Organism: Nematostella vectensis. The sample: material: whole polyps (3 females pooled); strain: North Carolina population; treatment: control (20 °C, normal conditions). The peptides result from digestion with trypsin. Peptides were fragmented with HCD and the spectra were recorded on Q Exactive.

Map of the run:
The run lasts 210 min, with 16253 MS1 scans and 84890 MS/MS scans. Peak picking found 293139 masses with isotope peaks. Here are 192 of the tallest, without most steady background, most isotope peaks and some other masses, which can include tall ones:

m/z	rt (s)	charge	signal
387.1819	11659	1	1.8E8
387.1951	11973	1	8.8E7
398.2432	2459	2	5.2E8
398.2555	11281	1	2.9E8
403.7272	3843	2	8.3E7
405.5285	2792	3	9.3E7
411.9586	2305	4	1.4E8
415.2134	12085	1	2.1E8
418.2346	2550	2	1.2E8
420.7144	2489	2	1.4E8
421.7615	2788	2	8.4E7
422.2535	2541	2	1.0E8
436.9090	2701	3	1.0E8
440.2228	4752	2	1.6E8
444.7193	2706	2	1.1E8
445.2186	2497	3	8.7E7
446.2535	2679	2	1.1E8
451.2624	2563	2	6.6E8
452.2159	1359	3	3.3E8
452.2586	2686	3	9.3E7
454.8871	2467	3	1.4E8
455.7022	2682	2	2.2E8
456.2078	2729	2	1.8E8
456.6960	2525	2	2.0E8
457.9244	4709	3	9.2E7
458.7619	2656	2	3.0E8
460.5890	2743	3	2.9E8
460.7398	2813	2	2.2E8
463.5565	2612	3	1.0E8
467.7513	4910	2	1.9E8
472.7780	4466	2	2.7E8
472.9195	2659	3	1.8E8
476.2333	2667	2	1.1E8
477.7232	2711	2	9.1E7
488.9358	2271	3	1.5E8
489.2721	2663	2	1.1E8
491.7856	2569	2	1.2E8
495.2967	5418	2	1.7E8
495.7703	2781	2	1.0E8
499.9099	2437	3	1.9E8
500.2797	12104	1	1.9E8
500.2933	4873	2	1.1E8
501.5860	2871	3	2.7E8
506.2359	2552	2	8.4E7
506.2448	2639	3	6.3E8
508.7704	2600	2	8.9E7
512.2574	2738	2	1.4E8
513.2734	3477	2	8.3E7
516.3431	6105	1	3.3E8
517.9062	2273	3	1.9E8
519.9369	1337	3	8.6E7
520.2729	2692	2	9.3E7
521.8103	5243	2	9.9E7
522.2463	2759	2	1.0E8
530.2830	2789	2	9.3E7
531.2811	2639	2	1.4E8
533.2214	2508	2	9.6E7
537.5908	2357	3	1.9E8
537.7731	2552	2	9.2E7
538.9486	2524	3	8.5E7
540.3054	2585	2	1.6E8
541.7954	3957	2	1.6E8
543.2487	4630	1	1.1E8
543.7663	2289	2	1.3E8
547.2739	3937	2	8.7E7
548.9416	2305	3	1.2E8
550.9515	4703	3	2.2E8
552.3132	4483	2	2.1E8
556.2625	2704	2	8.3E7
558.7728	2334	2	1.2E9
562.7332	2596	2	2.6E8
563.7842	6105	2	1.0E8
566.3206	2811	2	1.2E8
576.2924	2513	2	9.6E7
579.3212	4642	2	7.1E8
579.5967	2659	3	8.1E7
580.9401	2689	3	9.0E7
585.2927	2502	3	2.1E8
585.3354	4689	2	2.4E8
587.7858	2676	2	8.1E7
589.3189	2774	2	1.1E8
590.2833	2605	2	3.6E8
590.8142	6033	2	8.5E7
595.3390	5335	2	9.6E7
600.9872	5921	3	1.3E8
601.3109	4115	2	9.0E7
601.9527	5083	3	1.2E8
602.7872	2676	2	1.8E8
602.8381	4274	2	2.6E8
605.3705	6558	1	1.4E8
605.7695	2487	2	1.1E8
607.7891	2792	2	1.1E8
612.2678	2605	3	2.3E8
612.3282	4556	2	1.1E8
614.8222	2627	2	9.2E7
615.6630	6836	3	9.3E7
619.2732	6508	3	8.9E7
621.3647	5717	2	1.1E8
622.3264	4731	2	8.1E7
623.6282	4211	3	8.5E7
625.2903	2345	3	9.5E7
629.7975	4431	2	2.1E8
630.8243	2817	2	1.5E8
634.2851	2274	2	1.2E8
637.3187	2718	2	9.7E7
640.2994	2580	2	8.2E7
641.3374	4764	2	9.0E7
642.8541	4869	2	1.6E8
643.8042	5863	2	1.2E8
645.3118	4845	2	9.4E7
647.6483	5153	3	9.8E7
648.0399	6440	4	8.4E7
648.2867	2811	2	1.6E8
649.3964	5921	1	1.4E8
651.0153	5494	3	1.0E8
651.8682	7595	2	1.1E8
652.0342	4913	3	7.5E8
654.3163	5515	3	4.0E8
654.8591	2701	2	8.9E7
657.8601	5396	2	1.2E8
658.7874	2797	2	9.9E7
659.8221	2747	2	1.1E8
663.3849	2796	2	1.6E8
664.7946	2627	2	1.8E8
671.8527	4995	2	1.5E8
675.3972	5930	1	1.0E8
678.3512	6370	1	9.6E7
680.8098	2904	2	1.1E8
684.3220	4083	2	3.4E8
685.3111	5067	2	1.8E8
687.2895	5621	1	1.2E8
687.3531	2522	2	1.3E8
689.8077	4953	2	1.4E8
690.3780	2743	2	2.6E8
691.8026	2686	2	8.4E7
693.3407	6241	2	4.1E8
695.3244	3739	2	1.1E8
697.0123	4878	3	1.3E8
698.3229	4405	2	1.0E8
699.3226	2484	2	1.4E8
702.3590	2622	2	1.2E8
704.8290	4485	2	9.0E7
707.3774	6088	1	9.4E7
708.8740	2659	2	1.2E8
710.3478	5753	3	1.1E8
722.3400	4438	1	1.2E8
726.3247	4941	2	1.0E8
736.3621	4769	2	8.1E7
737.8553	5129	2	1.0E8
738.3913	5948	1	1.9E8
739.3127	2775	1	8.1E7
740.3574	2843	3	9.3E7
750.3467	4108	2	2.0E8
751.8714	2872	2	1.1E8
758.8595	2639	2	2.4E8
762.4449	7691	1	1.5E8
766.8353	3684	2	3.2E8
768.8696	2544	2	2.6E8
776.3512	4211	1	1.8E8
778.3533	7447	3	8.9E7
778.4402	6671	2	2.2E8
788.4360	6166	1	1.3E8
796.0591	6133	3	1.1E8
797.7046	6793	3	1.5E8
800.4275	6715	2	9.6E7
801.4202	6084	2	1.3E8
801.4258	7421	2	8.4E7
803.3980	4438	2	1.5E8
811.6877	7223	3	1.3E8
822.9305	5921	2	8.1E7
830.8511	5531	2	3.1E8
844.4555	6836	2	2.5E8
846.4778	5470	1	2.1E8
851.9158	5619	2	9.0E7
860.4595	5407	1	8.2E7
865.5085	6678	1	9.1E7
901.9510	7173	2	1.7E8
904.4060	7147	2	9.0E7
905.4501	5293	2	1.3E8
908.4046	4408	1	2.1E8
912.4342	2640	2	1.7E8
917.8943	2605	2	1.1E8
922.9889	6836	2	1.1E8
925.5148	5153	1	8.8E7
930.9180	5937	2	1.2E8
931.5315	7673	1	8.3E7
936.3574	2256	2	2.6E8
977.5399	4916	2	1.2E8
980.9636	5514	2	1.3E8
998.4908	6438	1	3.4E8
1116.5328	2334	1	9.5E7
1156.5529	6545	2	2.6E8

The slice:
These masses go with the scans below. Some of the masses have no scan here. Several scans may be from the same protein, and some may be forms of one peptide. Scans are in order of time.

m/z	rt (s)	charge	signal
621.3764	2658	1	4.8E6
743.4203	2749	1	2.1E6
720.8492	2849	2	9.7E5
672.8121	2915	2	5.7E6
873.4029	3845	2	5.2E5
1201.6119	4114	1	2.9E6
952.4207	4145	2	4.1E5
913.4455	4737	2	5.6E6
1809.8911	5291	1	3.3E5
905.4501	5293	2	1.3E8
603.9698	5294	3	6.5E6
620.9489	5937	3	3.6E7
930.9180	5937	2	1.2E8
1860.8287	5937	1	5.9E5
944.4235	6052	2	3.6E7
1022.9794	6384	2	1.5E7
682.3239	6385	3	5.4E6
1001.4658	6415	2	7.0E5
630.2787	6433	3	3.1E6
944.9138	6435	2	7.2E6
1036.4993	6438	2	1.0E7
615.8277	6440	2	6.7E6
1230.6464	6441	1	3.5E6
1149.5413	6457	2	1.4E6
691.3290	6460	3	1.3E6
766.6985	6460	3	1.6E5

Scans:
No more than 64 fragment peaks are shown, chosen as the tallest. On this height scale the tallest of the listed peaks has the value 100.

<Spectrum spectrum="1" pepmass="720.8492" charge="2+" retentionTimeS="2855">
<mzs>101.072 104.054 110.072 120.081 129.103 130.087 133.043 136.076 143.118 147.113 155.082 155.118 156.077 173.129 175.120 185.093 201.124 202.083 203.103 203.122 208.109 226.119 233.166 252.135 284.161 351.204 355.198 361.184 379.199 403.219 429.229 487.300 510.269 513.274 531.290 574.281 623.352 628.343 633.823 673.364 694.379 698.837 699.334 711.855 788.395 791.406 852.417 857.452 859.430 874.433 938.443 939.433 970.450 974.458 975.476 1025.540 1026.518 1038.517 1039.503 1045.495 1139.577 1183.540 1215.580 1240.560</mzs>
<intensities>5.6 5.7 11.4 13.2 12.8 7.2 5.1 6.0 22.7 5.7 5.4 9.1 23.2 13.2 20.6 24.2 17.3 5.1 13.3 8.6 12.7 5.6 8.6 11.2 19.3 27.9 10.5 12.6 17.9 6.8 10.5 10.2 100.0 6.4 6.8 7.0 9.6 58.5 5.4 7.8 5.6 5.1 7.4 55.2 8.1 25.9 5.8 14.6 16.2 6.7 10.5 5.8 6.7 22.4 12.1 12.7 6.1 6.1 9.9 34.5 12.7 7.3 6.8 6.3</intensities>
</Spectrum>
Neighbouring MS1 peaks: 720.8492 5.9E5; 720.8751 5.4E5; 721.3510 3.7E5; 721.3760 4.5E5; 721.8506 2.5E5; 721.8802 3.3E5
Matched peaks: 175.120 is y1 | 361.184 is y3 | 531.290 is y5 | 628.343 is y6 | 791.406 is y7 | 938.443 is y8 | 1183.540 is y11 | 1240.560 is y12 | 201.124 is b2 | 173.129 is a2 | 202.083 is int(SGG) | 104.054 is imm(M) | 136.076 is imm(Y)
First choice: LSGGSTM[Oxidation]YPGIADR
Confidence: 99%

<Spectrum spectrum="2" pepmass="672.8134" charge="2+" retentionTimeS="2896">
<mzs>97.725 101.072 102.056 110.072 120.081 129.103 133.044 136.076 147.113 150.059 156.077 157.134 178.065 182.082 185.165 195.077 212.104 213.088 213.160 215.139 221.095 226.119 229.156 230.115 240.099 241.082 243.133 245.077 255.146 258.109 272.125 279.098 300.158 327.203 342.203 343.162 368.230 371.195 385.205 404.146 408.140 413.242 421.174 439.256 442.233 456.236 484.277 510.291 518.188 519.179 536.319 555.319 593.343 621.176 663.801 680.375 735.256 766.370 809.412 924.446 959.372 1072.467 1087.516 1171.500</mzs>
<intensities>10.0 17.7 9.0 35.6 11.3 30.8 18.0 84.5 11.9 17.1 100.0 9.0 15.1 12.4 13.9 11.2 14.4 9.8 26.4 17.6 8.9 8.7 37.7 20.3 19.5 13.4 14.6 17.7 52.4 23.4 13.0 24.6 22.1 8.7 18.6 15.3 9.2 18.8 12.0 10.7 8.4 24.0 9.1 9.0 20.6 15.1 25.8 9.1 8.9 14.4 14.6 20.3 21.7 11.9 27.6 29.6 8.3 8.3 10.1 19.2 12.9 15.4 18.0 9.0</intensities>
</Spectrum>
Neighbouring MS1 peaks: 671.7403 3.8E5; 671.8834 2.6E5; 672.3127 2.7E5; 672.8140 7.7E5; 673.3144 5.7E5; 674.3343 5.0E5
Matched peaks: 156.077 is y1 | 255.146 is y2 | 368.230 is y3 | 536.319 is y5 | 593.343 is y6 | 680.375 is y7 | 809.412 is y8 | 924.446 is y9 | 1087.516 is y10 | 258.109 is b2 | 421.174 is b3 | 240.099 is b2-H2O | 241.082 is b2-NH3 | 404.146 is b3-NH3 | 518.188 is b4-H2O | 519.179 is b4-NH3 | 735.256 is b6-NH3 | 959.372 is b9-H2O | 1072.467 is b10-H2O | 101.072 is a1 | 230.115 is a2 | 663.801 is prec-H2O^2 | 185.165 is int(IV-CO) | 213.160 is int(IV) | 226.119 is int(GPA) | 245.077 is int(DE) | 279.098 is int(YD) | 408.140 is int(EYD) | 102.056 is imm(E) | 110.072 is imm(H) | 136.076 is imm(Y)
First choice: QEYDESGPAIVH
Confidence: 99%

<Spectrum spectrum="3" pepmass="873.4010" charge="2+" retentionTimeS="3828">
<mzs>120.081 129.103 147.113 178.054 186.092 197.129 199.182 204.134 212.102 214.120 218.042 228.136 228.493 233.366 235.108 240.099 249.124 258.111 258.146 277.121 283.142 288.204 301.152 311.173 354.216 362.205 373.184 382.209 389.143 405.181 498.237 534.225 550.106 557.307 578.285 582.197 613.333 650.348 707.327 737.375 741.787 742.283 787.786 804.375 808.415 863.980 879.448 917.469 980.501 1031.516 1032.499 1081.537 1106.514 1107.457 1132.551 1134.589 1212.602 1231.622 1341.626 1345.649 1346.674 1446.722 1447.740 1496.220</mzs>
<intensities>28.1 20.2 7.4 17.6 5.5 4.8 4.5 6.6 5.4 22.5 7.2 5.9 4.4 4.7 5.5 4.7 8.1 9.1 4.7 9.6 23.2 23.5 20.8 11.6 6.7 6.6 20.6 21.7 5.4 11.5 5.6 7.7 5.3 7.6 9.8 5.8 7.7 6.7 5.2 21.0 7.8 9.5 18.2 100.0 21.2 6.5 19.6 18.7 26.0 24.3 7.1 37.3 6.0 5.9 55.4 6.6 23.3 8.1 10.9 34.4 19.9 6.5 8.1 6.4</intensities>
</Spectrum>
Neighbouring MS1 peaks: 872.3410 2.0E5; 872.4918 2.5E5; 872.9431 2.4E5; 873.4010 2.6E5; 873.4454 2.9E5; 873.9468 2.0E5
Matched peaks: 147.113 is y1 | 650.348 is y6 | 737.375 is y7 | 808.415 is y8 | 879.448 is y9 | 980.501 is y10 | 1081.537 is y11 | 1212.602 is y12 | 1341.626 is y13 | 277.121 is b2 | 405.181 is b3 | 534.225 is b4 | 129.103 is y1-H2O | 258.146 is y2-H2O | 249.124 is a2 | 120.081 is imm(F)
First choice: FEQEMTTAASSSSLEK
Confidence: 99%

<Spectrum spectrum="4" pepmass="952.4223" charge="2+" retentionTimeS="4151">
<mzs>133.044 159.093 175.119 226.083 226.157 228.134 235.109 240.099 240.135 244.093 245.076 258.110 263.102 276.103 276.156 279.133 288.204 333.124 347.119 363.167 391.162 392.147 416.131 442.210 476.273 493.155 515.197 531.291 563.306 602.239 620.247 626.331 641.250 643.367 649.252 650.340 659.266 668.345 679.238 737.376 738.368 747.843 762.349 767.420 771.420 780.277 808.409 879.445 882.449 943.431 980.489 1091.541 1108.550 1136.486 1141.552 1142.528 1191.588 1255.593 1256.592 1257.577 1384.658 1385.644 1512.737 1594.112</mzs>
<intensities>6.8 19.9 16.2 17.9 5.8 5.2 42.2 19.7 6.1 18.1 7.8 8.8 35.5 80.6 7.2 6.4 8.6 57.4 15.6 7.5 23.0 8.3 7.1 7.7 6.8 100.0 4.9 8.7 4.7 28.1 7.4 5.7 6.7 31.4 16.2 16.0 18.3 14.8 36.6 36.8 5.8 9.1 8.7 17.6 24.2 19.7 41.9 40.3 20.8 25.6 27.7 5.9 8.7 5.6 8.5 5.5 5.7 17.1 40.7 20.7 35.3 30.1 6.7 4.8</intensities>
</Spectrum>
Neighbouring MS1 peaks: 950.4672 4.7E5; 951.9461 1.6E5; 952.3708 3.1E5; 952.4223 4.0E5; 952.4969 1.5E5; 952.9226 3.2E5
Matched peaks: 276.156 is y2 | 476.273 is y4 | 563.306 is y5 | 650.340 is y6 | 737.376 is y7 | 808.409 is y8 | 879.445 is y9 | 980.489 is y10 | 1108.550 is y11 | 1255.593 is y12 | 263.102 is b2 | 392.147 is b3 | 649.252 is b5 | 1191.588 is y12-CH4SO | 747.843 is y14-H2O^2 | 235.109 is a2
First choice: DFEQEM[Oxidation]QTAASSSSIEK
Confidence: 50%
Next best: DFEQEM[Oxidation]QTAASSSSLEK (prob. 50%)
I/L variants: identical fragment masses.

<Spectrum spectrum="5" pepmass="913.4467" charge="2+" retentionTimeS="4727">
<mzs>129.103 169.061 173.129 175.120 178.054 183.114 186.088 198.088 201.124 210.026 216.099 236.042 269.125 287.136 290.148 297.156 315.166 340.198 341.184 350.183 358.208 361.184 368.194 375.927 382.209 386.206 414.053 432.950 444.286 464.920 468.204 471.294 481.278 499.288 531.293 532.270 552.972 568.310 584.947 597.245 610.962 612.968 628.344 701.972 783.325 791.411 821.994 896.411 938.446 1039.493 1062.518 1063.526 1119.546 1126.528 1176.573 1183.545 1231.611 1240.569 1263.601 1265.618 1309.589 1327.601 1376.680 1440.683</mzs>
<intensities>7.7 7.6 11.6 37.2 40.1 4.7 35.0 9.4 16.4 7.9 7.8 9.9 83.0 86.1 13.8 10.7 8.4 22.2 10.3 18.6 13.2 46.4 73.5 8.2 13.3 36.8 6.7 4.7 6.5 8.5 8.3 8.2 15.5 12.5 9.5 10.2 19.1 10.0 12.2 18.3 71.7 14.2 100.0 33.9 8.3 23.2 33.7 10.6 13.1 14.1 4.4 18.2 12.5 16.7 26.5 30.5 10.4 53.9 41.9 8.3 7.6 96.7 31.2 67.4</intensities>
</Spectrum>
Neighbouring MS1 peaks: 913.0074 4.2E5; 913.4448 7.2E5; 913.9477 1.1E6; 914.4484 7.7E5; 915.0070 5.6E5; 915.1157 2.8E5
Relative to scan 1, this peptide measures about 385.19 Da heavier. Shared peaks include that scan's y1, y3, y5, y6, y7, y8, y11 and y12.
Matched peaks: 175.120 is y1 | 290.148 is y2 | 361.184 is y3 | 531.293 is y5 | 628.344 is y6 | 791.411 is y7 | 938.446 is y8 | 1039.493 is y9 | 1126.528 is y10 | 1183.545 is y11 | 1240.569 is y12 | 1327.601 is y13 | 1440.683 is y14 | 186.088 is b2 | 287.136 is b3 | 386.206 is b4 | 499.288 is b5 | 1119.546 is y11-CH4SO | 1176.573 is y12-CH4SO | 1263.601 is y13-CH4SO | 1309.589 is y13-H2O | 1376.680 is y14-CH4SO | 169.061 is b2-NH3 | 269.125 is b3-H2O | 368.194 is b4-H2O | 481.278 is b5-H2O | 568.310 is b6-H2O | 358.208 is a4 | 471.294 is a5 | 173.129 is int(TV-CO) | 183.114 is int(TV-H2O) | 198.088 is int(NT-H2O) | 201.124 is int(TV) | 216.099 is int(NT) | 297.156 is int(NTV-H2O) | 315.166 is int(NTV)
First choice: ANTVLSGGSTM[Oxidation]YPGIADR
Confidence: 99%

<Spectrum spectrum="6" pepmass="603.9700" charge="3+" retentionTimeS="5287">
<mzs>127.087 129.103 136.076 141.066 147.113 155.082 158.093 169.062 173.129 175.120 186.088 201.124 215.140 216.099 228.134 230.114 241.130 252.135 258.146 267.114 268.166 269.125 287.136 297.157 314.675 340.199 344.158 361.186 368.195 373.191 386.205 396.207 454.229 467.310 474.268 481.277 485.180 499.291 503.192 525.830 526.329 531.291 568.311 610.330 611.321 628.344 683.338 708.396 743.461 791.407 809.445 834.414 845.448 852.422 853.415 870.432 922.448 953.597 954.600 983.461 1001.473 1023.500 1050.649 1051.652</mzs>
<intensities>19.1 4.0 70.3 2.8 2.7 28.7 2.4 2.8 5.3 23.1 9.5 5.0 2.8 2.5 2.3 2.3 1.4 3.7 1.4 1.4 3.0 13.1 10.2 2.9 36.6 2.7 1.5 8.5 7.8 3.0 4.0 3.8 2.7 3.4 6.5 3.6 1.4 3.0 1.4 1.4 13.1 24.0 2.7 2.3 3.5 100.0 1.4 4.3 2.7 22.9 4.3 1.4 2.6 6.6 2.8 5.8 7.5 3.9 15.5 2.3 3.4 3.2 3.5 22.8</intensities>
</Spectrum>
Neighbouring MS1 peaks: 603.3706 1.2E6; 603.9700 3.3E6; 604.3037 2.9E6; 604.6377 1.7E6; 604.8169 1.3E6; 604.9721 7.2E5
Relative to scan 5, the neutral mass is about 15.99 Da lighter. Shared peaks include that scan's b3, b4, b5, y1, y3, y5, y6 and y7. Moved by the same mass: that scan's y8 to 922.448, y9 to 1023.500.
Matched peaks: 175.120 is y1 | 361.186 is y3 | 474.268 is y4 | 531.291 is y5 | 628.344 is y6 | 314.675 is y6^2 | 791.407 is y7 | 396.207 is y7^2 | 922.448 is y8 | 1023.500 is y9 | 186.088 is b2 | 287.136 is b3 | 386.205 is b4 | 499.291 is b5 | 344.158 is y3-NH3 | 610.330 is y6-H2O | 611.321 is y6-NH3 | 169.062 is b2-NH3 | 269.125 is b3-H2O | 368.195 is b4-H2O | 481.277 is b5-H2O | 568.311 is b6-H2O | 683.338 is b8-NH3 | 870.432 is b10-H2O | 1001.473 is b11-H2O | 158.093 is a2 | 127.087 is int(PG-CO) | 155.082 is int(PG) | 173.129 is int(TV-CO) | 201.124 is int(TV) | 216.099 is int(NT) | 258.146 is int(LSG) | 268.166 is int(PGI) | 454.229 is int(PGIAD) | 136.076 is imm(Y)
First choice: ANTVLSGGSTMYPGIADR
Confidence: 99%

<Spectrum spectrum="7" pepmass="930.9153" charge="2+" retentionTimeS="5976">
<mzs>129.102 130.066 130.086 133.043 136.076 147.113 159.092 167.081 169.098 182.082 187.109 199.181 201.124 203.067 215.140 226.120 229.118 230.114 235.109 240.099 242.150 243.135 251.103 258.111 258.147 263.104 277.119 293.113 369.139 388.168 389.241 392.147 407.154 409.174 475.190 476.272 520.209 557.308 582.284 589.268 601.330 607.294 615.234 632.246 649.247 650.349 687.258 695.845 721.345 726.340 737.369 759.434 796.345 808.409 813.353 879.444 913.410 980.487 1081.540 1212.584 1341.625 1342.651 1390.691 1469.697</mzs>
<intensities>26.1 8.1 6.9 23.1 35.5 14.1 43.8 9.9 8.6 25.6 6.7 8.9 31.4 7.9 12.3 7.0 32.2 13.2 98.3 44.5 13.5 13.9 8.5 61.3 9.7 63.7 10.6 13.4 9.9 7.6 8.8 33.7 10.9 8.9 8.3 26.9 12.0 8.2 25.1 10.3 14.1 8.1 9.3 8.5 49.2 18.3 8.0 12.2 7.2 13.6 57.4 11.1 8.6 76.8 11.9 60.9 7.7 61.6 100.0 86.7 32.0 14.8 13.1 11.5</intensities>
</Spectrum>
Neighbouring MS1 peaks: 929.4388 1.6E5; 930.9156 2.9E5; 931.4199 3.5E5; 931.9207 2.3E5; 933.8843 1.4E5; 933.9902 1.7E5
Against scan 3, this peptide measures about 115.03 Da heavier. Shared peaks include scan 3's y1, y7, y8, y9, y10, y11, y12 and y13. Shifted by that mass: scan 3's b2 to 392.147 (b3 here), b3 to 520.209 (b4 here), b4 to 649.247 (b5 here).
Matched peaks: 147.113 is y1 | 389.241 is y3 | 476.272 is y4 | 737.369 is y7 | 808.409 is y8 | 879.444 is y9 | 980.487 is y10 | 1081.540 is y11 | 1212.584 is y12 | 1341.625 is y13 | 1469.697 is y14 | 263.104 is b2 | 392.147 is b3 | 520.209 is b4 | 649.247 is b5 | 129.102 is y1-H2O | 130.086 is y1-NH3 | 258.147 is y2-H2O | 726.340 is y14-H2O^2 | 235.109 is a2 | 201.124 is int(SL) | 215.140 is int(LE-CO) | 230.114 is int(AAS) | 240.099 is int(EQ-H2O) | 243.135 is int(LE) | 258.111 is int(EQ) | 277.119 is int(FE)
First choice: DFEQEMTTAASSSSLEK
Confidence: 99%

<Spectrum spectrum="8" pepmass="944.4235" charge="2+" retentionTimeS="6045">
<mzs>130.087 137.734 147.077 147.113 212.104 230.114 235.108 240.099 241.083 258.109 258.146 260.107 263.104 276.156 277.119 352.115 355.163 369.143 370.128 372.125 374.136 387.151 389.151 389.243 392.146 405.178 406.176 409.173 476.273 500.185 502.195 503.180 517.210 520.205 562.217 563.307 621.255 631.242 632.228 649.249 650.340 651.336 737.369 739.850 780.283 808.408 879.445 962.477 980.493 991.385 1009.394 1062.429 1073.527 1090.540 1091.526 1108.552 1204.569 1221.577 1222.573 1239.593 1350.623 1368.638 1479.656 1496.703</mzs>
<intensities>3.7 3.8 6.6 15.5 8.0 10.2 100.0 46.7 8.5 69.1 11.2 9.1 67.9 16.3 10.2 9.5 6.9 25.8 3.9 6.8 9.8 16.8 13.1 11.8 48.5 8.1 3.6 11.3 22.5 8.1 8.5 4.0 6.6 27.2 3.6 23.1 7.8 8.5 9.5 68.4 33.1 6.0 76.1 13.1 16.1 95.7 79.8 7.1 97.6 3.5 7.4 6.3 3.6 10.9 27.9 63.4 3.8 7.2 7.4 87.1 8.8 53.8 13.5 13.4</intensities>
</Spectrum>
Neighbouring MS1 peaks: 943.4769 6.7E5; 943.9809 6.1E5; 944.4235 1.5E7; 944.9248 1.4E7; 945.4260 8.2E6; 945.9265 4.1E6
Matched peaks: 147.113 is y1 | 276.156 is y2 | 389.243 is y3 | 476.273 is y4 | 563.307 is y5 | 650.340 is y6 | 737.369 is y7 | 808.408 is y8 | 879.445 is y9 | 980.493 is y10 | 1108.552 is y11 | 1239.593 is y12 | 1368.638 is y13 | 1496.703 is y14 | 263.104 is b2 | 392.146 is b3 | 520.205 is b4 | 649.249 is b5 | 780.283 is b6 | 1009.394 is b8 | 130.087 is y1-NH3 | 258.146 is y2-H2O | 962.477 is y10-H2O | 1090.540 is y11-H2O | 1091.526 is y11-NH3 | 1221.577 is y12-H2O | 1222.573 is y12-NH3 | 1350.623 is y13-H2O | 1479.656 is y14-NH3 | 739.850 is y14-H2O^2 | 374.136 is b3-H2O | 502.195 is b4-H2O | 503.180 is b4-NH3 | 631.242 is b5-H2O | 632.228 is b5-NH3 | 991.385 is b8-H2O | 1062.429 is b9-H2O | 235.108 is a2 | 621.255 is a5 | 212.104 is int(QT-H2O) | 230.114 is int(QT) | 240.099 is int(EQ-H2O) | 258.109 is int(EQ) | 260.107 is int(MQ) | 277.119 is int(FE) | 369.143 is int(EQE-H2O) | 387.151 is int(EQE) | 389.151 is int(QEM) | 405.178 is int(FEQ) | 517.210 is int(QEMQ)
First choice: DFEQEMQTAASSSSIEK
Confidence: 50%
Next best: DFEQEMQTAASSSSLEK (prob. 50%)
I/L variants: identical fragment masses.

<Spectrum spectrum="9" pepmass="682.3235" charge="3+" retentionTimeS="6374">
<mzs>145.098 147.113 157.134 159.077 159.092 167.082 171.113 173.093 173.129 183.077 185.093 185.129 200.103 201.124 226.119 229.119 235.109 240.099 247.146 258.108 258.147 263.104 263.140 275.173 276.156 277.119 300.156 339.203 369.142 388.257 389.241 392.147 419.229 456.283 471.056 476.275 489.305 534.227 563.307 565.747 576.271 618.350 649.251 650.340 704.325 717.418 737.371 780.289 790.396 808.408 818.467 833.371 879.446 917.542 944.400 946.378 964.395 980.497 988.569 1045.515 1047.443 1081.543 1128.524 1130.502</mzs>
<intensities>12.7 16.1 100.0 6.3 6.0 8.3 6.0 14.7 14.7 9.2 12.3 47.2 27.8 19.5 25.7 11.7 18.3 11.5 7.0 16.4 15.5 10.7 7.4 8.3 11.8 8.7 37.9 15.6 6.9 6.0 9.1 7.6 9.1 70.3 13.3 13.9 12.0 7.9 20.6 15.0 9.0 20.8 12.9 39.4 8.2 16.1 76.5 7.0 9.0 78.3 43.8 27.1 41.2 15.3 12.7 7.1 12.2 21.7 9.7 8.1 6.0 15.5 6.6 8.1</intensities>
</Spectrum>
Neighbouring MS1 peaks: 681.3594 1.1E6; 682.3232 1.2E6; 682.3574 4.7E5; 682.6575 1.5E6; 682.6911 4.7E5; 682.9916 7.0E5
Compared with scan 7, the neutral mass is about 184.13 Da heavier. Shared peaks include that scan's y1, y3, y4, y7, y8, y9, y10 and y11. Shifted by that mass: that scan's b3 to 576.271 (b5 here), b4 to 704.325 (b6 here), b5 to 833.371 (b7 here).
Matched peaks: 147.113 is y1 | 276.156 is y2 | 389.241 is y3 | 476.275 is y4 | 563.307 is y5 | 650.340 is y6 | 737.371 is y7 | 808.408 is y8 | 879.446 is y9 | 980.497 is y10 | 1081.543 is y11 | 185.129 is b2 | 300.156 is b3 | 576.271 is b5 | 704.325 is b6 | 833.371 is b7 | 258.147 is y2-H2O | 790.396 is y8-H2O | 1047.443 is b9-H2O | 157.134 is a2 | 145.098 is int(TA-CO) | 159.077 is int(AS) | 173.093 is int(TA) | 173.129 is int(SL-CO) | 201.124 is int(SL) | 229.119 is int(LD) | 235.109 is int(DF-CO) | 240.099 is int(EQ-H2O) | 258.108 is int(EQ) | 263.104 is int(DF) | 277.119 is int(FE) | 392.147 is int(DFE)
First choice: ALDFEQEMTTAASSSSLEK
Confidence: 99%

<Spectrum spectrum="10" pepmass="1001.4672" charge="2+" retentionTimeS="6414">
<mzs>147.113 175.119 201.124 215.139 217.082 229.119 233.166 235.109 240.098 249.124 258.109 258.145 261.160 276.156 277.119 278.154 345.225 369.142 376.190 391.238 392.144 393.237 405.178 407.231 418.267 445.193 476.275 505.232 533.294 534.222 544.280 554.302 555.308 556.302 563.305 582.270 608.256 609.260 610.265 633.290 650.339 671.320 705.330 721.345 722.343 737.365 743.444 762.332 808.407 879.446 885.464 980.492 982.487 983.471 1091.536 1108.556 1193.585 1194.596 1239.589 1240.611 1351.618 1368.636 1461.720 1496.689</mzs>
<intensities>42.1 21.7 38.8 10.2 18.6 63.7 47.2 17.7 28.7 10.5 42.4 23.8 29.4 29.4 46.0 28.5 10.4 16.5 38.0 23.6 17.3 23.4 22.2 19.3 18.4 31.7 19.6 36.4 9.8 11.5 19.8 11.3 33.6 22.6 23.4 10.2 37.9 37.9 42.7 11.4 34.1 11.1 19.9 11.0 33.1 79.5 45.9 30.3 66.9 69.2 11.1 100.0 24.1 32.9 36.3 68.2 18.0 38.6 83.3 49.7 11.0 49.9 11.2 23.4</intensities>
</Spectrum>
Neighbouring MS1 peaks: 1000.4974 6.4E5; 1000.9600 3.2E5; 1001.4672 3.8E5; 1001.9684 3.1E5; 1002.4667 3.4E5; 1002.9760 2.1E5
Matched peaks: 147.113 is y1 | 276.156 is y2 | 476.275 is y4 | 563.305 is y5 | 650.339 is y6 | 737.365 is y7 | 808.407 is y8 | 879.446 is y9 | 980.492 is y10 | 229.119 is b2 | 376.190 is b3 | 505.232 is b4 | 633.290 is b5 | 762.332 is b6 | 258.145 is y2-H2O | 1351.618 is y13-H2O | 201.124 is a2 | 392.144 is int(DFE) | 405.178 is int(FEQ) | 534.222 is int(FEQE)
First choice: LDFEQEMETAASSSSLEK
Confidence: 90%

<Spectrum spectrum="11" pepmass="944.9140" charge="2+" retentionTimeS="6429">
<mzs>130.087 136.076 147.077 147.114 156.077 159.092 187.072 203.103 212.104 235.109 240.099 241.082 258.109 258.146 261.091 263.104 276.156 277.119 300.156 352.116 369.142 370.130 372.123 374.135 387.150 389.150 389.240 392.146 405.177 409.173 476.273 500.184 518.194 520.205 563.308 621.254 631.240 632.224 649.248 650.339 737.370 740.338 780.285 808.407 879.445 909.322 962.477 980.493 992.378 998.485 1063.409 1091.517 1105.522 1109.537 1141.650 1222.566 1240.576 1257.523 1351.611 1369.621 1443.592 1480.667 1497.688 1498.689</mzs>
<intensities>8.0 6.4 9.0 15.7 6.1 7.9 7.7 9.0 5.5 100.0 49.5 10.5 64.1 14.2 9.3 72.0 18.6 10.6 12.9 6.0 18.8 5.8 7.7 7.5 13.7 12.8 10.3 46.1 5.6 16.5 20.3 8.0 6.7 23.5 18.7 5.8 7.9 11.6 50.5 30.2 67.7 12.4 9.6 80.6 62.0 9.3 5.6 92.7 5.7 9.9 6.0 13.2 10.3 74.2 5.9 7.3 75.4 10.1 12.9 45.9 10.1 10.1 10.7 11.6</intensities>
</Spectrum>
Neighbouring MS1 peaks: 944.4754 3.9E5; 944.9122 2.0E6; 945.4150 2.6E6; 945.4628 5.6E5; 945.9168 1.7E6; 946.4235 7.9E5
Compared with scan 10, the neutral mass is about 113.11 Da lighter. Shared peaks include scan 10's y2, y4, y5, y6, y7, y8, y9 and y10.
Matched peaks: 147.114 is y1 | 276.156 is y2 | 389.240 is y3 | 476.273 is y4 | 563.308 is y5 | 650.339 is y6 | 737.370 is y7 | 808.407 is y8 | 879.445 is y9 | 980.493 is y10 | 1109.537 is y11 | 1240.576 is y12 | 1369.621 is y13 | 1497.688 is y14 | 263.104 is b2 | 392.146 is b3 | 520.205 is b4 | 649.248 is b5 | 780.285 is b6 | 130.087 is y1-NH3 | 258.146 is y2-H2O | 962.477 is y10-H2O | 1091.517 is y11-H2O | 1222.566 is y12-H2O | 1351.611 is y13-H2O | 740.338 is y14-H2O^2 | 374.135 is b3-H2O | 631.240 is b5-H2O | 632.224 is b5-NH3 | 992.378 is b8-H2O | 1063.409 is b9-H2O | 235.109 is a2 | 621.254 is a5 | 240.099 is int(EQ-H2O) | 258.109 is int(EQ) | 261.091 is int(EM) | 277.119 is int(FE) | 369.142 is int(EQE-H2O) | 387.150 is int(EQE) | 389.150 is int(QEM) | 405.177 is int(FEQ) | 518.194 is int(EQEM) | 1498.689 is y14 iso1
First choice: DFEQEMETAASSSSLEK
Confidence: 99%

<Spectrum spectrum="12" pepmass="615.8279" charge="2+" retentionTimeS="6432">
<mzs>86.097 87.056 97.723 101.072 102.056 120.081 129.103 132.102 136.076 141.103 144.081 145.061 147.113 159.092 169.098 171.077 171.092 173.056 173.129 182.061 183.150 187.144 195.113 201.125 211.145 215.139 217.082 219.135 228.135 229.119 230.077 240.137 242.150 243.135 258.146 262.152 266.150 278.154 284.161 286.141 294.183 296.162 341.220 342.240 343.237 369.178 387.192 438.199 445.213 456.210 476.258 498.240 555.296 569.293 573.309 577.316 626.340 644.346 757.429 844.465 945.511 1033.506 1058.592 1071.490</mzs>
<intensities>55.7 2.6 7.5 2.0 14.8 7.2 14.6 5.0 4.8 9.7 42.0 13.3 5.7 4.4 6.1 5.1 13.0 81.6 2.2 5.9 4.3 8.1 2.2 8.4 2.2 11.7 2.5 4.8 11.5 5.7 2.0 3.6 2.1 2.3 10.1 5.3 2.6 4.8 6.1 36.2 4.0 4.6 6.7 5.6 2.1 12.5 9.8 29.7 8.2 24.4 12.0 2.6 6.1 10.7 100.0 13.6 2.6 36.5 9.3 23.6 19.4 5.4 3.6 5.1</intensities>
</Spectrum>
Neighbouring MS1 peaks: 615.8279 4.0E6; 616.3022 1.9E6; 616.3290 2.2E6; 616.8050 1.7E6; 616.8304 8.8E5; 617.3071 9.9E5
Matched peaks: 147.113 is y1 | 278.154 is y2 | 476.258 is y4 | 573.309 is y5 | 644.346 is y6 | 757.429 is y7 | 844.465 is y8 | 945.511 is y9 | 1058.592 is y10 | 173.056 is b1 | 286.141 is b2 | 387.192 is b3 | 129.103 is y1-H2O | 555.296 is y5-H2O | 626.340 is y6-H2O | 369.178 is b3-H2O | 456.210 is b4-H2O | 569.293 is b5-H2O | 145.061 is a1 | 258.146 is a2 | 141.103 is int(AP-CO) | 169.098 is int(AP) | 173.129 is int(SL-CO) | 187.144 is int(IT-CO) | 195.113 is int(PP) | 201.125 is int(SL) | 215.139 is int(IT) | 266.150 is int(APP) | 296.162 is int(PPT) | 86.097 is imm(L/I) | 102.056 is imm(E)
First choice: [Carbamyl]-EITSLAPPTMK
Confidence: 90%

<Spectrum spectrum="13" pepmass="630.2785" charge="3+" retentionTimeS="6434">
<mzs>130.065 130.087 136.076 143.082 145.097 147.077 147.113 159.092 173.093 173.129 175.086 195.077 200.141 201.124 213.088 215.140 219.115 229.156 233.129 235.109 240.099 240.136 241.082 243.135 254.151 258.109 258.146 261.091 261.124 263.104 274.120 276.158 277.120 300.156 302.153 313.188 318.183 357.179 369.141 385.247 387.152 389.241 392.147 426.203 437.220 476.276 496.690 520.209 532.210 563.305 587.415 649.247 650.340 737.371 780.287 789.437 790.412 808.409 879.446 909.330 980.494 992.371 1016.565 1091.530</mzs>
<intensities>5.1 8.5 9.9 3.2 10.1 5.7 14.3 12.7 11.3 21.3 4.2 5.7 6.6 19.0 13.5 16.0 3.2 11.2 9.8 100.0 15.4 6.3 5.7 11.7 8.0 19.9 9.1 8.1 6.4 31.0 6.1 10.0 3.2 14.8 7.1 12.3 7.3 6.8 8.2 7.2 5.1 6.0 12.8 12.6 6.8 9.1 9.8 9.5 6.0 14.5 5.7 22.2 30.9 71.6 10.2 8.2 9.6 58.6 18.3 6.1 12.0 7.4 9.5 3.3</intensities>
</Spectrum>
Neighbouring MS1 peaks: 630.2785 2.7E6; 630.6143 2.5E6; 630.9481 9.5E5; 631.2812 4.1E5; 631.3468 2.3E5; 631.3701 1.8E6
The same neutral mass as scan 11, at another charge and at about the same time. Recurring here: scan 11's y3, y4, y5, y6, y7, y8, y9 and y10.
Matched peaks: 147.113 is y1 | 276.158 is y2 | 389.241 is y3 | 476.276 is y4 | 563.305 is y5 | 650.340 is y6 | 737.371 is y7 | 808.409 is y8 | 879.446 is y9 | 980.494 is y10 | 263.104 is b2 | 392.147 is b3 | 520.209 is b4 | 649.247 is b5 | 780.287 is b6 | 909.330 is b7 | 130.087 is y1-NH3 | 258.146 is y2-H2O | 1091.530 is y11-H2O | 992.371 is b8-H2O | 235.109 is a2 | 143.082 is int(AA) | 145.097 is int(TA-CO) | 173.093 is int(TA) | 173.129 is int(SL-CO) | 201.124 is int(SL) | 215.140 is int(LE-CO) | 240.099 is int(EQ-H2O) | 243.135 is int(LE) | 258.109 is int(EQ) | 261.091 is int(EM) | 277.120 is int(FE) | 369.141 is int(EQE-H2O) | 387.152 is int(EQE)
First choice: DFEQEMETAASSSSLEK
Confidence: 99%

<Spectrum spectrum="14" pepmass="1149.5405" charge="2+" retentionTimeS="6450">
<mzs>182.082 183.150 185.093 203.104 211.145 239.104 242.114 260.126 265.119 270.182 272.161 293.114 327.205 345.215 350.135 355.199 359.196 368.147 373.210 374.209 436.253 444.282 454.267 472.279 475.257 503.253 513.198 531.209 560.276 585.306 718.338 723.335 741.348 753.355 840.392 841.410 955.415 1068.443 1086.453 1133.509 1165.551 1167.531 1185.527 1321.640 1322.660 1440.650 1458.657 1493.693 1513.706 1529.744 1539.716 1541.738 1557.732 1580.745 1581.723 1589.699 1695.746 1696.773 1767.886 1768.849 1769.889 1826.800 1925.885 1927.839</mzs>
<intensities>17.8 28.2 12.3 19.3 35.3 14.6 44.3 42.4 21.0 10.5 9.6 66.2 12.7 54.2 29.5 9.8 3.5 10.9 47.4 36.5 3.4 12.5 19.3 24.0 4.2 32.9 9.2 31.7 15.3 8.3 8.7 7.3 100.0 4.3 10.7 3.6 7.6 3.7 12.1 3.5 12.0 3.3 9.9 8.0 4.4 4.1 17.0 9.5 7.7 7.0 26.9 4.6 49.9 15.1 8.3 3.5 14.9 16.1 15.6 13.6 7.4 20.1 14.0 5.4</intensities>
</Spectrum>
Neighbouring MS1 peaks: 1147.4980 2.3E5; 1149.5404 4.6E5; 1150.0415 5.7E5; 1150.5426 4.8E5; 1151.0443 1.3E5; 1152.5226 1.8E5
Matched peaks: 182.082 is y1 | 239.104 is y2 | 368.147 is y3 | 531.209 is y4 | 741.348 is y6 | 1165.551 is y10 | 1321.640 is y12 | 1493.693 is y14 | 1580.745 is y15 | 1695.746 is y16 | 1826.800 is y17 | 1925.885 is y18 | 203.104 is b2 | 260.126 is b3 | 373.210 is b4 | 472.279 is b5 | 718.338 is b7 | 1133.509 is b12 | 1458.657 is b15 | 1557.732 is b16 | 1767.886 is b18 | 350.135 is y3-H2O | 513.198 is y4-H2O | 723.335 is y6-H2O | 185.093 is b2-H2O | 242.114 is b3-H2O | 355.199 is b4-H2O | 454.267 is b5-H2O | 585.306 is b6-H2O | 1440.650 is b15-H2O | 1539.716 is b16-H2O | 345.215 is a4 | 444.282 is a5 | 183.150 is int(PI-CO) | 211.145 is int(PI) | 265.119 is int(YE-CO) | 270.182 is int(GIV) | 272.161 is int(TGI) | 293.114 is int(YE) | 374.209 is int(PIY) | 503.253 is int(PIYE) | 560.276 is int(PIYEG)
First choice: TTGIVMDSGDGVSHTVPIYEGY
Confidence: 99%

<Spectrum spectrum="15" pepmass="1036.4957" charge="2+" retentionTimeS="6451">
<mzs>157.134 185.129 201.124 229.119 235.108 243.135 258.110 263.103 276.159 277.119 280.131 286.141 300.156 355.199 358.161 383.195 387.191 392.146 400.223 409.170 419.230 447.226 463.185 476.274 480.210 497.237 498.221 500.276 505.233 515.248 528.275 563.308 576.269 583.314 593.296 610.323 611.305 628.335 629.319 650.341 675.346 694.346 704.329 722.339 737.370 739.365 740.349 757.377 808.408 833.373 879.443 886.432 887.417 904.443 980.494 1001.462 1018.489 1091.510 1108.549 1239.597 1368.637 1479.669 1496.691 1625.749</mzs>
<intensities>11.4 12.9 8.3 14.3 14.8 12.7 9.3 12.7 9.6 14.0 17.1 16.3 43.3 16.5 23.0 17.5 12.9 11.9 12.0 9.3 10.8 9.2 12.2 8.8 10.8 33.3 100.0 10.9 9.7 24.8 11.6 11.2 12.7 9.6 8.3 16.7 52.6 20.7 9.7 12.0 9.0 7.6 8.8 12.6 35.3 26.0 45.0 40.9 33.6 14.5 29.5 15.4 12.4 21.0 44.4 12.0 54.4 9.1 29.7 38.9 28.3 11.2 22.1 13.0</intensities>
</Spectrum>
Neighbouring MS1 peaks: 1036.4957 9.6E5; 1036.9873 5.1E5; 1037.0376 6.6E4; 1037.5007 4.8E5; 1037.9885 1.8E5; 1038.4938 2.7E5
Matched peaks: 276.159 is y2 | 476.274 is y4 | 563.308 is y5 | 650.341 is y6 | 737.370 is y7 | 808.408 is y8 | 879.443 is y9 | 980.494 is y10 | 1108.549 is y11 | 1239.597 is y12 | 1368.637 is y13 | 1496.691 is y14 | 1625.749 is y15 | 185.129 is b2 | 300.156 is b3 | 447.226 is b4 | 576.269 is b5 | 704.329 is b6 | 833.373 is b7 | 1479.669 is y14-NH3 | 740.349 is y14-NH3^2 | 157.134 is a2 | 419.230 is a4 | 392.146 is int(DFE) | 505.233 is int(LDFE)
First choice: ALDFEQEMQTAASSSSIEK
Confidence: 45%
Next best: ALDFEQEMQTAASSSSLEK (prob. 45%)
I/L variants: identical fragment masses.

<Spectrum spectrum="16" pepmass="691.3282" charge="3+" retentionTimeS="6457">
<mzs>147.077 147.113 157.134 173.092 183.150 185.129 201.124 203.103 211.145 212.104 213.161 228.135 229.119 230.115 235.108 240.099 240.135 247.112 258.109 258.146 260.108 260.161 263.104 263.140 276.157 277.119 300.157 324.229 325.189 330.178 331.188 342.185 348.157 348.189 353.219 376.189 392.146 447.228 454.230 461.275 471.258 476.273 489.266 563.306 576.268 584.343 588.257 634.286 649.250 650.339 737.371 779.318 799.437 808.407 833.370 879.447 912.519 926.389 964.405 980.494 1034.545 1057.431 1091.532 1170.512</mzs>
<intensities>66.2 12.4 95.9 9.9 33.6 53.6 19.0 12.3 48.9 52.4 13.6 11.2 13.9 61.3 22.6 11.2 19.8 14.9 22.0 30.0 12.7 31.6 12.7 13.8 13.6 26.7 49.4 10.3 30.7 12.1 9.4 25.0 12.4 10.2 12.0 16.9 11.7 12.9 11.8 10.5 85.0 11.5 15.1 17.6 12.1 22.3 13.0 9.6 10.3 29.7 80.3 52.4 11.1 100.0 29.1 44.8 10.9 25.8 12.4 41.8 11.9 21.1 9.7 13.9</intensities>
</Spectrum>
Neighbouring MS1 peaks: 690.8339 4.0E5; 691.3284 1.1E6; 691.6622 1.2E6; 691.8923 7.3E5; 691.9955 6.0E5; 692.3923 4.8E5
Matched peaks: 147.113 is y1 | 276.157 is y2 | 476.273 is y4 | 563.306 is y5 | 650.339 is y6 | 737.371 is y7 | 808.407 is y8 | 879.447 is y9 | 980.494 is y10 | 185.129 is b2 | 300.157 is b3 | 447.228 is b4 | 576.268 is b5 | 833.370 is b7 | 964.405 is b8 | 258.146 is y2-H2O | 1091.532 is y11-NH3 | 157.134 is a2 | 212.104 is int(AAS-H2O) | 230.115 is int(AAS) | 376.189 is int(LDF) | 392.146 is int(DFE)
First choice: ALDFEQEMQTAASSSSIEK
Confidence: 50%
Next best: ALDFEQEMQTAASSSSLEK (prob. 50%)
I/L variants: identical fragment masses.

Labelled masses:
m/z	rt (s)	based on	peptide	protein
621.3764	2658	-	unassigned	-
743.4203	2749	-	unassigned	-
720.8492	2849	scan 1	LSGGSTM[Oxidation]YPGIADR	a variant or close relative of Actin (A7SEB1)
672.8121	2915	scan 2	QEYDESGPAIVH	a variant or close relative of Actin (A7SEB1)
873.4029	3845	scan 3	FEQEMTTAASSSSLEK	a variant or close relative of Actin (A7SEB1)
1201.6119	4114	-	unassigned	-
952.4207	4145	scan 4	DFEQEM[Oxidation]QTAASSSSIEK (I or L uncertain)	a variant or close relative of Actin (A7SEB1)
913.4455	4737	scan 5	ANTVLSGGSTM[Oxidation]YPGIADR	a variant or close relative of Actin (A7SEB1)
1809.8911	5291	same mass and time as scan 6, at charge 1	ANTVLSGGSTMYPGIADR	a variant or close relative of Actin (A7SEB1)
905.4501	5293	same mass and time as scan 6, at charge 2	ANTVLSGGSTMYPGIADR	a variant or close relative of Actin (A7SEB1)
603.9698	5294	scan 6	ANTVLSGGSTMYPGIADR	a variant or close relative of Actin (A7SEB1)
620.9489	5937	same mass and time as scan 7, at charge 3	DFEQEMTTAASSSSLEK	a variant or close relative of Actin (A7SEB1)
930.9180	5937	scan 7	DFEQEMTTAASSSSLEK	a variant or close relative of Actin (A7SEB1)
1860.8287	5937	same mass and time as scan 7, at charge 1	DFEQEMTTAASSSSLEK	a variant or close relative of Actin (A7SEB1)
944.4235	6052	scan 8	DFEQEMQTAASSSSIEK (I or L uncertain)	a variant or close relative of Actin (A7SEB1)
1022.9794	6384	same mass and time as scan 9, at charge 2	ALDFEQEMTTAASSSSLEK	a variant or close relative of Actin (A7SEB1)
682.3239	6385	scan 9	ALDFEQEMTTAASSSSLEK	a variant or close relative of Actin (A7SEB1)
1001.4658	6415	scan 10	LDFEQEMETAASSSSLEK	a variant or close relative of Actin (A7SEB1)
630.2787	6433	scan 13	DFEQEMETAASSSSLEK	a variant or close relative of Actin (A7SEB1)
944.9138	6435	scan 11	DFEQEMETAASSSSLEK	a variant or close relative of Actin (A7SEB1)
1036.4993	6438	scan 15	ALDFEQEMQTAASSSSIEK (I or L uncertain)	a variant or close relative of Actin (A7SEB1)
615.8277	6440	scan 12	[Carbamyl]-EITSLAPPTMK	a variant or close relative of Actin (A7SEB1)
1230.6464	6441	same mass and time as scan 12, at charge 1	[Carbamyl]-EITSLAPPTMK	a variant or close relative of Actin (A7SEB1)
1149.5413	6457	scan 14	TTGIVMDSGDGVSHTVPIYEGY	a variant or close relative of Actin (A7SEB1)
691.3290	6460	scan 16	ALDFEQEMQTAASSSSIEK (I or L uncertain)	a variant or close relative of Actin (A7SEB1)
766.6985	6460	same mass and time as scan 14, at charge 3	TTGIVMDSGDGVSHTVPIYEGY	a variant or close relative of Actin (A7SEB1)

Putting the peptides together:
- Scans 1, 2, 3, 4, 5, 6, 7, 8, 9, 10, 11, 12, 13, 14, 15 and 16: 12 peptides of Actin (NEMVEDRAFT_v1g169611, A7SEB1) or of its close relatives.